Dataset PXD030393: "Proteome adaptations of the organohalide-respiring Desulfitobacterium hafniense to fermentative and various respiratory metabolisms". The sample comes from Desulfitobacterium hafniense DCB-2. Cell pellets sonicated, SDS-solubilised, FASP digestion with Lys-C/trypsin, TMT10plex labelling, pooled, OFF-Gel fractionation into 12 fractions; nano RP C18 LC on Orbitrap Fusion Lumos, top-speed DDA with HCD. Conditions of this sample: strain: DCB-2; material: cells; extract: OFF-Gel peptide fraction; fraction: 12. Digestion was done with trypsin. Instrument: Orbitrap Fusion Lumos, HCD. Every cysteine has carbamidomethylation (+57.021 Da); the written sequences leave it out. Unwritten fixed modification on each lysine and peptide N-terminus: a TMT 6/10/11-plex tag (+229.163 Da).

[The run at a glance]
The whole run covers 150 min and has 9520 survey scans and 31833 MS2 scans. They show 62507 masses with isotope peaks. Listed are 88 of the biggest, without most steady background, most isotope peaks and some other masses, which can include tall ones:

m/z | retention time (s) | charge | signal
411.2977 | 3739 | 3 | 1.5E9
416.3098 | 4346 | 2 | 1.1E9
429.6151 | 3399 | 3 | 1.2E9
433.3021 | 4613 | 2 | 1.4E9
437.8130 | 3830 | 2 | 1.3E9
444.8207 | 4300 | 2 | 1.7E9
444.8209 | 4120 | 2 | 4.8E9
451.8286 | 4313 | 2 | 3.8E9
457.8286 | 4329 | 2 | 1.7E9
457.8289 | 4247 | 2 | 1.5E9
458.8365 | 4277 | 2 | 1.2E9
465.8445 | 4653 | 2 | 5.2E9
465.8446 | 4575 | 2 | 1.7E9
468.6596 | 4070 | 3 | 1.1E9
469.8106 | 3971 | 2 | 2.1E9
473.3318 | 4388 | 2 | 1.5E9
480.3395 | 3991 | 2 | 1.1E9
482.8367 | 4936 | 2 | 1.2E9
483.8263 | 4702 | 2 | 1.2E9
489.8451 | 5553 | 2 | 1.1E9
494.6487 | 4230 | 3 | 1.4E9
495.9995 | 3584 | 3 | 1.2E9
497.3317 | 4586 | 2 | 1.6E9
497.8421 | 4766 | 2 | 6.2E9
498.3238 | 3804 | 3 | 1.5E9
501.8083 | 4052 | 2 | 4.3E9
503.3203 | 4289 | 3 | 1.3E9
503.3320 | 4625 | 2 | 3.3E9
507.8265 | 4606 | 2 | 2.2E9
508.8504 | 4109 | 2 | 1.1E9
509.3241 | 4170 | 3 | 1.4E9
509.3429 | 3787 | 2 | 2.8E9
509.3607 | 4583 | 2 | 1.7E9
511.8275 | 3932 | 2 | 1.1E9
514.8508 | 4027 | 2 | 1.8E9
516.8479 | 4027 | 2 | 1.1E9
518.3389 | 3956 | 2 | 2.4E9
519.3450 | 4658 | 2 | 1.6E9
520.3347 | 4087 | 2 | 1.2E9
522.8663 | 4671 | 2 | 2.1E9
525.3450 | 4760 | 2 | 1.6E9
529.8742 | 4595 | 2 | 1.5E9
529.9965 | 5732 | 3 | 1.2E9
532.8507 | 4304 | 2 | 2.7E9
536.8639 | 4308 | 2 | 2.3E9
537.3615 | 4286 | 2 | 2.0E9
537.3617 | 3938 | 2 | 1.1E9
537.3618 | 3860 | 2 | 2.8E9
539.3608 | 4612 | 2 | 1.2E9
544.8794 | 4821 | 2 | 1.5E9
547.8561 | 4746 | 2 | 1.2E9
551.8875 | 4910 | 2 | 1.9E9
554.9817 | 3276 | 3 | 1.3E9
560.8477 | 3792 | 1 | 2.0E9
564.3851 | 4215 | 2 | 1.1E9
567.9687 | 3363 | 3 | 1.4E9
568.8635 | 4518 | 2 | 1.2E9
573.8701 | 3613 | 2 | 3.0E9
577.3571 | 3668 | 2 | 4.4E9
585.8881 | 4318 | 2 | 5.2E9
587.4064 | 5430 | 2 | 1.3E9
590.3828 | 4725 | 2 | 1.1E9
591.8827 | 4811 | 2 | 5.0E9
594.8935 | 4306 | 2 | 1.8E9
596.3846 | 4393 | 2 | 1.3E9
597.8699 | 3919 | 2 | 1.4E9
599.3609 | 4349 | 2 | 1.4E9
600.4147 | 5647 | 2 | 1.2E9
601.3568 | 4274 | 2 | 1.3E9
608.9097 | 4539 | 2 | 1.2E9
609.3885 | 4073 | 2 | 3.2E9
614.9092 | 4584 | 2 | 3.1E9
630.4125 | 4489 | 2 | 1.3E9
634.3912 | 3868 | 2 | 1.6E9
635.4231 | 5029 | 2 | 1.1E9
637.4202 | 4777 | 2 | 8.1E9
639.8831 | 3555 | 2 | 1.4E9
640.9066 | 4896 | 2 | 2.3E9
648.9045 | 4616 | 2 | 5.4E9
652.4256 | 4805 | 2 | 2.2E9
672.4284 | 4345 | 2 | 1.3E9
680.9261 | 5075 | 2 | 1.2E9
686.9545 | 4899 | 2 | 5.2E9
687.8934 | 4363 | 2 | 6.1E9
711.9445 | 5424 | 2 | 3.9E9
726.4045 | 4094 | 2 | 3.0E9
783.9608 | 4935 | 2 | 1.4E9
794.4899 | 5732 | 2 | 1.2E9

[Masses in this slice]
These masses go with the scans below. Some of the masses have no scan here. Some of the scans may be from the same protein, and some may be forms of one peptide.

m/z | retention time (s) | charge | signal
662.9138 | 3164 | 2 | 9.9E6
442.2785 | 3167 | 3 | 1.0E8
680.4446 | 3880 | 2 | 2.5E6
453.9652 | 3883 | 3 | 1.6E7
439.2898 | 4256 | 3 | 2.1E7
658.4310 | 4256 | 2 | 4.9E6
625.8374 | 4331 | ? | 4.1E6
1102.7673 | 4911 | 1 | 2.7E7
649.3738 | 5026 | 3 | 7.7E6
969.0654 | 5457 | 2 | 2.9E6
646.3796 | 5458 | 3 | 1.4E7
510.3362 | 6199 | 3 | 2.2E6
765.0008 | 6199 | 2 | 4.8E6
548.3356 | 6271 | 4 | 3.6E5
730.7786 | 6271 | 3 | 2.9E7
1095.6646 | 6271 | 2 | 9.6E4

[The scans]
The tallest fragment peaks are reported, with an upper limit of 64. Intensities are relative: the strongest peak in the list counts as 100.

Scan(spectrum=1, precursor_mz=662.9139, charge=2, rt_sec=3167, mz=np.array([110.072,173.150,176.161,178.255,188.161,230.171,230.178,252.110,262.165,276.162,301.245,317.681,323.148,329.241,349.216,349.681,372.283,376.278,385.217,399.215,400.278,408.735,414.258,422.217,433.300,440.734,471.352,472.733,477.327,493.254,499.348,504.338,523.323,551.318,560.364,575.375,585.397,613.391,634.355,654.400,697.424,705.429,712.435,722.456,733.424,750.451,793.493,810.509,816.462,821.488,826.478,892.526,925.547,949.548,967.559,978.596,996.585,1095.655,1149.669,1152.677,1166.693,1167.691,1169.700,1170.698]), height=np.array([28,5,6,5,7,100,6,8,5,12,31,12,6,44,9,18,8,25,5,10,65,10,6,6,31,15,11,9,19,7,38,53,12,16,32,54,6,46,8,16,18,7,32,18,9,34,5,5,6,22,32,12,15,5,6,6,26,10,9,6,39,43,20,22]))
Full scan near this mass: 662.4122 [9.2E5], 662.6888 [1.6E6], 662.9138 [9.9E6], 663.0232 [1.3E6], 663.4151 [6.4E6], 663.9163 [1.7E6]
Leading candidate: VAVNHAAGK (confidence 99%)
Protein: 3-dehydroquinate synthase (aroB, B8FQ90)
Ions assigned:
376.28,y(1)
433.30,y(2)
504.34,y(3)
575.38,y(4)
712.44,y(5)
826.48,y(6)
925.55,y(7)
996.59,y(8)
329.24,b(1)
400.28,b(2)
499.35,b(3)
613.39,b(4)
750.45,b(5)
821.49,b(6)
892.53,b(7)
949.55,b(8)
733.42,b(5)-NH3
301.25,a(1)
372.28,a(2)
471.35,a(3)
585.40,a(4)
722.46,a(5)
793.49,a(6)
654.40,parent-NH3++
252.11,internal NH
323.15,internal NHA
422.22,internal AVNH
110.07,imm H
230.17,cleaved tag

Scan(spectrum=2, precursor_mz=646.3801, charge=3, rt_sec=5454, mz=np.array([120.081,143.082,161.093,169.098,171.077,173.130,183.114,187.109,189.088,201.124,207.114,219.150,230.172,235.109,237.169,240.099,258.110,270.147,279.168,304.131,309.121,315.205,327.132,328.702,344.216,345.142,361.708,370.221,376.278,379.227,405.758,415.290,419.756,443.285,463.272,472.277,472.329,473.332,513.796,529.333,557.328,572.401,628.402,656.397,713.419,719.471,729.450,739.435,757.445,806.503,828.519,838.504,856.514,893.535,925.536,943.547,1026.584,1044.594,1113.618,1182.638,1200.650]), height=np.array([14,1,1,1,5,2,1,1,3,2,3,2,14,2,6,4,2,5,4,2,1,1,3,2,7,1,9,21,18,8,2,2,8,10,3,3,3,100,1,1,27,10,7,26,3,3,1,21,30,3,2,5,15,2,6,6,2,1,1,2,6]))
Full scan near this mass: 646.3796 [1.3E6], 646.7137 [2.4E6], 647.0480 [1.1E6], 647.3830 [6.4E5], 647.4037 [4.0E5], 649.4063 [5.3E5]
Leading candidate: NVNVTVSTSSFVPK (confidence 99%)
Protein: Radical SAM domain protein (Dhaf_4341, B8FUS6)
Ions assigned:
376.28,y(1)
473.33,y(2)
237.17,y(2)++
572.40,y(3)
719.47,y(4)
806.50,y(5)
893.54,y(6)
344.22,b(1)
443.29,b(2)
557.33,b(3)
656.40,b(4)
757.45,b(5)
856.51,b(6)
943.55,b(7)
1044.59,b(8)
739.44,b(5)-H2O
838.50,b(6)-H2O
925.54,b(7)-H2O
1026.58,b(8)-H2O
1113.62,b(9)-H2O
1200.65,b(10)-H2O
415.29,a(2)
529.33,a(3)
628.40,a(4)
729.45,a(5)
828.52,a(6)
161.09,internal ST-CO
169.10,internal VS-H2O
171.08,internal ST-H2O
173.13,internal VT-CO
183.11,internal VT-H2O
187.11,internal VS
189.09,internal ST
201.12,internal VT
207.11,internal SF-CO
235.11,internal SF
120.08,imm F
230.17,cleaved tag

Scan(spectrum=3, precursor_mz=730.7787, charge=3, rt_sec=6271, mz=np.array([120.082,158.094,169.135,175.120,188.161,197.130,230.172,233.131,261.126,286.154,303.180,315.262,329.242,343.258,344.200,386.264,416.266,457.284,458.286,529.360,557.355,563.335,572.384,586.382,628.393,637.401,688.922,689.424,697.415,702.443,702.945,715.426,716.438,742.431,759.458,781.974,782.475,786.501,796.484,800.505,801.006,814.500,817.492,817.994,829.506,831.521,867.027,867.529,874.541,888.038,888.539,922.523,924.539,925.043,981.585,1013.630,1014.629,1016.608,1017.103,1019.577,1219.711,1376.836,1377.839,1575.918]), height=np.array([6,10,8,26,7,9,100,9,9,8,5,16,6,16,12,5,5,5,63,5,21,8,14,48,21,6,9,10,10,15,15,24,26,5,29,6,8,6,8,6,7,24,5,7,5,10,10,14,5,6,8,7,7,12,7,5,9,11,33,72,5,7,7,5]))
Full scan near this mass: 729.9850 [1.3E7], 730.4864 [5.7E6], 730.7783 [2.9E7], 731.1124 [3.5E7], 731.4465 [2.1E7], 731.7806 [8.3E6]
Leading candidate: IDVASVKPYPVFLGAR (confidence 99%)
Protein: 3-dehydroquinate synthase (aroB, B8FQ90)
Ions assigned:
175.12,y(1)
303.18,y(3)
416.27,y(4)
563.34,y(5)
759.46,y(7)
922.52,y(8)
1019.58,y(9)
1376.84,y(10)
688.92,y(10)++
781.97,y(12)++
817.49,y(13)++
867.03,y(14)++
924.54,y(15)++
343.26,b(1)
458.29,b(2)
557.36,b(3)
628.39,b(4)
715.43,b(5)
814.50,b(6)
586.38,b(7)++
716.44,b(9)++
888.04,b(12)++
158.09,y(1)-NH3
286.15,y(3)-NH3
742.43,y(7)-NH3
697.42,b(5)-H2O
796.48,b(6)-H2O
315.26,a(1)
529.36,a(3)
786.50,a(6)
169.14,internal PV-CO
197.13,internal PV
233.13,internal PY-CO
261.13,internal PY
344.20,internal PVF
457.28,internal PVFL
120.08,imm F
230.17,cleaved tag
689.42,y(10)++ iso1
782.48,y(12)++ iso1
817.99,y(13)++ iso1
867.53,y(14)++ iso1
888.54,b(12)++ iso1
925.04,y(15)++ iso1
1377.84,y(10) iso1

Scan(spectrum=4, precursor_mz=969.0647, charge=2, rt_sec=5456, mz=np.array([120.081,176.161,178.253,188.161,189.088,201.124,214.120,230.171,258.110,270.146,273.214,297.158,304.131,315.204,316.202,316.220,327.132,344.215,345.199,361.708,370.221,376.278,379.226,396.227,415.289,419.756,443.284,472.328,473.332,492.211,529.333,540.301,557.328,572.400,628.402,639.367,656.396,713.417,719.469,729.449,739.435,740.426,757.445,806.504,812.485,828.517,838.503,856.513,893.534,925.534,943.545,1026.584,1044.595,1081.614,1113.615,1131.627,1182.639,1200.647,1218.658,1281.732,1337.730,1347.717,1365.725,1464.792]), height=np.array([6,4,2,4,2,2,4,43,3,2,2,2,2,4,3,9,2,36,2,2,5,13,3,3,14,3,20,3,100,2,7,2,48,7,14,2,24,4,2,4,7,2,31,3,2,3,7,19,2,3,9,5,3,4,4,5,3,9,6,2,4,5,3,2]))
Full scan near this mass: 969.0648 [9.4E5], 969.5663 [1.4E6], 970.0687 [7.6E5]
Same neutral mass as scan 2, in a different charge state and at about the same time. The peaks in common include that scan's b(7), b(8), y(1), y(2), y(3), y(4), y(5) and y(6).
Leading candidate: NVNVTVSTSSFVPK (confidence 99%)
Protein: Radical SAM domain protein (Dhaf_4341, B8FUS6)
Ions assigned:
376.28,y(1)
473.33,y(2)
572.40,y(3)
719.47,y(4)
806.50,y(5)
893.53,y(6)
1081.61,y(8)
1281.73,y(10)
344.22,b(1)
443.28,b(2)
557.33,b(3)
656.40,b(4)
757.45,b(5)
856.51,b(6)
943.55,b(7)
1044.60,b(8)
1131.63,b(9)
1218.66,b(10)
1365.73,b(11)
1464.79,b(12)
540.30,b(3)-NH3
639.37,b(4)-NH3
739.44,b(5)-H2O
838.50,b(6)-H2O
925.53,b(7)-H2O
1026.58,b(8)-H2O
1113.62,b(9)-H2O
1200.65,b(10)-H2O
1347.72,b(11)-H2O
316.22,a(1)
415.29,a(2)
529.33,a(3)
628.40,a(4)
729.45,a(5)
828.52,a(6)
1337.73,a(11)
189.09,internal ST
201.12,internal VT
214.12,internal VN
120.08,imm F
230.17,cleaved tag

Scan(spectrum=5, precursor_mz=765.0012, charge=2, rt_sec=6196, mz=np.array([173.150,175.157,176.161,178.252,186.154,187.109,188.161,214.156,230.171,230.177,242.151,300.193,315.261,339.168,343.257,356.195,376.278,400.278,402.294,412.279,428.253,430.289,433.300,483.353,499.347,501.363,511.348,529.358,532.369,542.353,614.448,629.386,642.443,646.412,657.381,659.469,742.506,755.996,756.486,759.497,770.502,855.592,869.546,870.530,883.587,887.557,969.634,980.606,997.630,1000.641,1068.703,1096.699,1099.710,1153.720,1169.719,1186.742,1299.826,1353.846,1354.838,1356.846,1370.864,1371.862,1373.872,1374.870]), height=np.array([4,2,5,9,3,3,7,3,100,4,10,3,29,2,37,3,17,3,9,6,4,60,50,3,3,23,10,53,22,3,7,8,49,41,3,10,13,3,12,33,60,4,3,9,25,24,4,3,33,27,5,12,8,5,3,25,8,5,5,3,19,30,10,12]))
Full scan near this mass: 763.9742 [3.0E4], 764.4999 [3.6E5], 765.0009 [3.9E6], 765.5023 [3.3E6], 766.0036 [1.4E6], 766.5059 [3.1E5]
Leading candidate: LSVLQINVGK (confidence 99%)
Protein: Radical SAM domain protein (Dhaf_3861, B8FS89)
Ions assigned:
376.28,y(1)
433.30,y(2)
532.37,y(3)
646.41,y(4)
759.50,y(5)
887.56,y(6)
1000.64,y(7)
1099.71,y(8)
1186.74,y(9)
343.26,b(1)
430.29,b(2)
529.36,b(3)
642.44,b(4)
770.50,b(5)
883.59,b(6)
997.63,b(7)
1096.70,b(8)
1153.72,b(9)
629.39,y(4)-NH3
870.53,y(6)-NH3
1169.72,y(9)-NH3
412.28,b(2)-H2O
511.35,b(3)-H2O
980.61,b(7)-NH3
315.26,a(1)
402.29,a(2)
501.36,a(3)
614.45,a(4)
742.51,a(5)
855.59,a(6)
969.63,a(7)
1068.70,a(8)
756.00,parent-H2O++
756.49,parent-NH3++
187.11,internal SV
214.16,internal LQ-CO
242.15,internal LQ
300.19,internal SVL
356.20,internal QIN
428.25,internal SVLQ
230.17,cleaved tag

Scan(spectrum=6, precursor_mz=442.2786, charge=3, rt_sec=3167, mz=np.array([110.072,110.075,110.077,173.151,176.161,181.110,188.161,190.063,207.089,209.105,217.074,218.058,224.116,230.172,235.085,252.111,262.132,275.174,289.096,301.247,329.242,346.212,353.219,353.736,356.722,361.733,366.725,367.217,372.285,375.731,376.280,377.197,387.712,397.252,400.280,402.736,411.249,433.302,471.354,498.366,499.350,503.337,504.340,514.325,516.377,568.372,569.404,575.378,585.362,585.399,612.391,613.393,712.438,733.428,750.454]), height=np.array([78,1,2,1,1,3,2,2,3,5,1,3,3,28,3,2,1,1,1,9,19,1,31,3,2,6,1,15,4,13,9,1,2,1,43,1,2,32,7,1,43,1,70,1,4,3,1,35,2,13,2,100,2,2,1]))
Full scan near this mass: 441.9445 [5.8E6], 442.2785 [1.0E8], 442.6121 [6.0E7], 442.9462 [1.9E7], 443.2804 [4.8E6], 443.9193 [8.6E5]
The same neutral mass as scan 1, at another charge and at about the same time. Shared peaks include that scan's b(3), b(4), b(5), y(1), y(2), y(3), y(4) and y(5).
Leading candidate: VAVNHAAGK (confidence 99%)
Protein: 3-dehydroquinate synthase (aroB, B8FQ90)
Ions assigned:
376.28,y(1)
433.30,y(2)
504.34,y(3)
575.38,y(4)
712.44,y(5)
356.72,y(5)++
329.24,b(1)
400.28,b(2)
499.35,b(3)
613.39,b(4)
750.45,b(5)
375.73,b(5)++
411.25,b(6)++
733.43,b(5)-NH3
366.73,b(5)-H2O++
367.22,b(5)-NH3++
402.74,b(6)-NH3++
301.25,a(1)
372.29,a(2)
471.35,a(3)
585.40,a(4)
181.11,internal HA-CO
209.11,internal HA
224.12,internal NH-CO
252.11,internal NH
110.07,imm H
230.17,cleaved tag

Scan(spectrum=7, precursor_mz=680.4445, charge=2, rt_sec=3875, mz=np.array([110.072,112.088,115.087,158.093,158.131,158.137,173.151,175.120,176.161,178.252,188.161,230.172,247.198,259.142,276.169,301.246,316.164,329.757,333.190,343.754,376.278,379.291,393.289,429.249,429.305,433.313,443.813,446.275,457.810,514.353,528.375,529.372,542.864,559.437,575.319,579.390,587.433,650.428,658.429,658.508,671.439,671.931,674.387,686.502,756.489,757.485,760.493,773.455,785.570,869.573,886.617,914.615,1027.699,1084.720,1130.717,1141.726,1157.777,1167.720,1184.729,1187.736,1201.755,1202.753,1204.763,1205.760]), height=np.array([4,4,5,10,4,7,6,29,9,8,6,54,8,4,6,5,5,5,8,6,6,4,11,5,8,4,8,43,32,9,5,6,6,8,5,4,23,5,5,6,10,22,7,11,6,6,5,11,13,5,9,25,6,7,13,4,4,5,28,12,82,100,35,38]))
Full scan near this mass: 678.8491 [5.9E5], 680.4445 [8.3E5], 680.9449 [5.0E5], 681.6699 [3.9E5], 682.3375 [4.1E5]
Leading candidate: KVVELGTR (confidence 99%)
Protein: Radical SAM domain protein (Dhaf_4341, B8FUS6)
Ions assigned:
175.12,y(1)
276.17,y(2)
333.19,y(3)
446.28,y(4)
575.32,y(5)
674.39,y(6)
773.46,y(7)
587.43,b(1)
686.50,b(2)
785.57,b(3)
914.62,b(4)
457.81,b(4)++
1027.70,b(5)
514.35,b(5)++
1084.72,b(6)
542.86,b(6)++
158.09,y(1)-NH3
259.14,y(2)-NH3
316.16,y(3)-NH3
429.25,y(4)-NH3
559.44,a(1)
658.51,a(2)
886.62,a(4)
671.44,parent-H2O++
671.93,parent-NH3++
112.09,imm R-NH3
230.17,cleaved tag

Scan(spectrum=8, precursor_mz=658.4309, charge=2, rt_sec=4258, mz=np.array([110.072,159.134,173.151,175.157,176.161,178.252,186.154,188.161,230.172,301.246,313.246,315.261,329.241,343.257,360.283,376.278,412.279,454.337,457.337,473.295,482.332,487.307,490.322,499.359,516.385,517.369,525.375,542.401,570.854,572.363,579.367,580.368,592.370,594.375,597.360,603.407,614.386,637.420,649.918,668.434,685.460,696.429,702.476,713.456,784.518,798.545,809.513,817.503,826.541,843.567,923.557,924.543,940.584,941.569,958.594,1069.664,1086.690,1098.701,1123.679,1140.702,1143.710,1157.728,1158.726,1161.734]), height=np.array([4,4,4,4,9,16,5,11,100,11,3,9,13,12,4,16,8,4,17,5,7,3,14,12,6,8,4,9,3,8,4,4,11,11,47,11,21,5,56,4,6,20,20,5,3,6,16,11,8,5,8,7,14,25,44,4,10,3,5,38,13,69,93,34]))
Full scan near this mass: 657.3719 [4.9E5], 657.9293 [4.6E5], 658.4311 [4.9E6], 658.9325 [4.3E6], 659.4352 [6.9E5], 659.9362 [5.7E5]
Leading candidate: LRDVINK (confidence 99%)
Protein: Radical SAM domain protein (Dhaf_4341, B8FUS6)
Ions assigned:
376.28,y(1)
490.32,y(2)
603.41,y(3)
702.48,y(4)
817.50,y(5)
487.31,y(6)++
343.26,b(1)
499.36,b(2)
614.39,b(3)
713.46,b(4)
826.54,b(5)
940.58,b(6)
473.30,y(2)-NH3
482.33,b(2)-NH3
597.36,b(3)-NH3
696.43,b(4)-NH3
809.51,b(5)-NH3
923.56,b(6)-NH3
315.26,a(1)
685.46,a(4)
798.55,a(5)
649.92,parent-NH3++
230.17,cleaved tag

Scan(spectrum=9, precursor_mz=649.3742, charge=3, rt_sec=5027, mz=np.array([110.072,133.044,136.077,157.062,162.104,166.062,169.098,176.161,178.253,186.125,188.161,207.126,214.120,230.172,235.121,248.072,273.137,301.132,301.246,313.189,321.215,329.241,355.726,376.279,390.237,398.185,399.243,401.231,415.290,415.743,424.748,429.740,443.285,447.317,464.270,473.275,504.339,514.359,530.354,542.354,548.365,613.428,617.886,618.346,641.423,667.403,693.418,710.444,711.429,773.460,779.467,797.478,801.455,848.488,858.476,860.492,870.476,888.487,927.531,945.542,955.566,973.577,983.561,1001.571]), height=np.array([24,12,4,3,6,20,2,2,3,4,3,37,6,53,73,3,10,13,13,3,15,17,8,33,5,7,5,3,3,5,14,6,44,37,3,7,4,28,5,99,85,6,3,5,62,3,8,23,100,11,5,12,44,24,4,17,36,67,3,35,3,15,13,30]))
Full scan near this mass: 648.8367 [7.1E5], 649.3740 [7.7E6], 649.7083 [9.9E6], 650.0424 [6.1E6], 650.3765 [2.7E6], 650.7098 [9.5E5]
Leading candidate: VNVVCSLPHYTAK (confidence 99%)
Protein: Radical SAM domain protein (Dhaf_3861, B8FS89)
Ions assigned:
376.28,y(1)
447.32,y(2)
548.37,y(3)
711.43,y(4)
848.49,y(5)
424.75,y(5)++
945.54,y(6)
473.28,y(6)++
329.24,b(1)
443.29,b(2)
542.35,b(3)
641.42,b(4)
801.46,b(5)
888.49,b(6)
1001.57,b(7)
618.35,b(9)++
530.35,y(3)-H2O
693.42,y(4)-H2O
415.74,y(5)-H2O++
927.53,y(6)-H2O
464.27,y(6)-H2O++
870.48,b(6)-H2O
983.56,b(7)-H2O
301.25,a(1)
415.29,a(2)
514.36,a(3)
613.43,a(4)
773.46,a(5)
860.49,a(6)
973.58,a(7)
186.13,internal NV-CO
207.13,internal PH-CO
214.12,internal NV
235.12,internal PH
248.07,internal CS
273.14,internal HY-CO
301.13,internal HY
313.19,internal NVV
398.19,internal PHY
110.07,imm H
133.04,imm C(cam)
136.08,imm Y
230.17,cleaved tag

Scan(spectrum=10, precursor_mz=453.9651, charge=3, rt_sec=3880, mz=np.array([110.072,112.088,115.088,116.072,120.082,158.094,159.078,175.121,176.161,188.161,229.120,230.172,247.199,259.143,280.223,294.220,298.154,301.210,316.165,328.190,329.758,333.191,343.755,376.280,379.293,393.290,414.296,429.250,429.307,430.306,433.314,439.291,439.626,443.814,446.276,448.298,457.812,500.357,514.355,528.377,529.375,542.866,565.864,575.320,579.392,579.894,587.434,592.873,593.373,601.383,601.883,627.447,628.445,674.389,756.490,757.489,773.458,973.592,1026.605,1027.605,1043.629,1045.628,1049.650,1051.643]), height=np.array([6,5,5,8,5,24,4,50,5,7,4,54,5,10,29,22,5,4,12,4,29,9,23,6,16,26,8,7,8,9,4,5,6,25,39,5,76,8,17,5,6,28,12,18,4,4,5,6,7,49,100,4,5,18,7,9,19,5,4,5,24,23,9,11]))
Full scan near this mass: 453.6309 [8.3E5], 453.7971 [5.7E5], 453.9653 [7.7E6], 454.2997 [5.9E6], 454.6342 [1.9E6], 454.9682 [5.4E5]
The same neutral mass as scan 7, in a different charge state and at about the same time. Recurring here: that scan's b(5)++, b(6)++, y(1), y(3), y(4), y(5), y(6) and y(7).
Leading candidate: KVVELGTR (confidence 99%)
Protein: Radical SAM domain protein (Dhaf_4341, B8FUS6)
Ions assigned:
175.12,y(1)
333.19,y(3)
446.28,y(4)
575.32,y(5)
674.39,y(6)
773.46,y(7)
587.43,b(1)
294.22,b(1)++
343.76,b(2)++
393.29,b(3)++
457.81,b(4)++
514.36,b(5)++
542.87,b(6)++
158.09,y(1)-NH3
259.14,y(2)-NH3
316.17,y(3)-NH3
429.25,y(4)-NH3
159.08,internal GT
229.12,internal VE
328.19,internal VVE
112.09,imm R-NH3
230.17,cleaved tag

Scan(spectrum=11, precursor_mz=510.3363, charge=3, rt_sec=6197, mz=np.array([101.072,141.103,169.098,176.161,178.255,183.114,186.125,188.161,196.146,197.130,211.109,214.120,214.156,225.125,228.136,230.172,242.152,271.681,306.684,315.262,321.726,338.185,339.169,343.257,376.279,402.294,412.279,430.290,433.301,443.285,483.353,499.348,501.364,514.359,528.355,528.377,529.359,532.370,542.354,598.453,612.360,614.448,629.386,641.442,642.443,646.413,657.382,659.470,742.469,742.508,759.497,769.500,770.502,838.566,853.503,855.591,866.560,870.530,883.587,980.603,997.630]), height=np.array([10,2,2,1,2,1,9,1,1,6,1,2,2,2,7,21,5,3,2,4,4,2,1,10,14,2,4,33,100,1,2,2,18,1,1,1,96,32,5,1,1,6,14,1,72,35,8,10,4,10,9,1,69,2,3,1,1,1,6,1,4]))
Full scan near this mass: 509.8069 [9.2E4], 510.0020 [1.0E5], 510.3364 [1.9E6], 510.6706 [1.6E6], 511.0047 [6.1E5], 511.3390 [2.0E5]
Same neutral mass as scan 5, at another charge and at about the same time. Recurring here: scan 5's b(5), b(6), b(7), y(1), y(2), y(3), y(4) and y(5).
Leading candidate: LSVLQINVGK (confidence 99%)
Protein: Radical SAM domain protein (Dhaf_3861, B8FS89)
Ions assigned:
376.28,y(1)
433.30,y(2)
532.37,y(3)
646.41,y(4)
759.50,y(5)
343.26,b(1)
430.29,b(2)
529.36,b(3)
642.44,b(4)
770.50,b(5)
883.59,b(6)
997.63,b(7)
514.36,y(3)-H2O
629.39,y(4)-NH3
742.47,y(5)-NH3
870.53,y(6)-NH3
412.28,b(2)-H2O
866.56,b(6)-NH3
980.60,b(7)-NH3
315.26,a(1)
402.29,a(2)
501.36,a(3)
614.45,a(4)
742.51,a(5)
855.59,a(6)
186.13,internal NV-CO
214.12,internal NV
214.16,internal LQ-CO
228.14,internal IN
242.15,internal LQ
101.07,imm Q
230.17,cleaved tag

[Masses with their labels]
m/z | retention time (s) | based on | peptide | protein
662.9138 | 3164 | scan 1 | VAVNHAAGK | aroB
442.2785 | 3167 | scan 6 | VAVNHAAGK | aroB
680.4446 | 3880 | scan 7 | KVVELGTR | Radical SAM domain protein (B8FUS6)
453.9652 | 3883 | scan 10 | KVVELGTR | Radical SAM domain protein (B8FUS6)
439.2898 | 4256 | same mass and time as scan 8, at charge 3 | LRDVINK | Radical SAM domain protein (B8FUS6)
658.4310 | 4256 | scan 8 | LRDVINK | Radical SAM domain protein (B8FUS6)
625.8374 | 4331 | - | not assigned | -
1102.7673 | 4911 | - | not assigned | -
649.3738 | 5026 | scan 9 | VNVVCSLPHYTAK | Radical SAM domain protein (B8FS89)
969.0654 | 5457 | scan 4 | NVNVTVSTSSFVPK | Radical SAM domain protein (B8FUS6)
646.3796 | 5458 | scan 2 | NVNVTVSTSSFVPK | Radical SAM domain protein (B8FUS6)
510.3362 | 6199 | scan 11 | LSVLQINVGK | Radical SAM domain protein (B8FS89)
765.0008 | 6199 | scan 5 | LSVLQINVGK | Radical SAM domain protein (B8FS89)
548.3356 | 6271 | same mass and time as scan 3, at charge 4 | IDVASVKPYPVFLGAR | aroB
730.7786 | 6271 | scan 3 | IDVASVKPYPVFLGAR | aroB
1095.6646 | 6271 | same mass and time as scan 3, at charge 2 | IDVASVKPYPVFLGAR | aroB

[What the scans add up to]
- Scans 1, 3 and 6: 2 peptides of 3-dehydroquinate synthase (aroB, B8FQ90). These scans cover residues 6-21 and 143-151 of its 360 residues.
- Scans 2, 4, 7, 8 and 10: 3 peptides of Radical SAM domain protein (Dhaf_4341, B8FUS6). These scans cover residues 382-388, 435-442 and 447-460 of its 618 residues.
- Scans 5, 9 and 11: 2 peptides of Radical SAM domain protein (Dhaf_3861, B8FS89). These scans cover residues 31-40 and 134-146 of its 327 residues.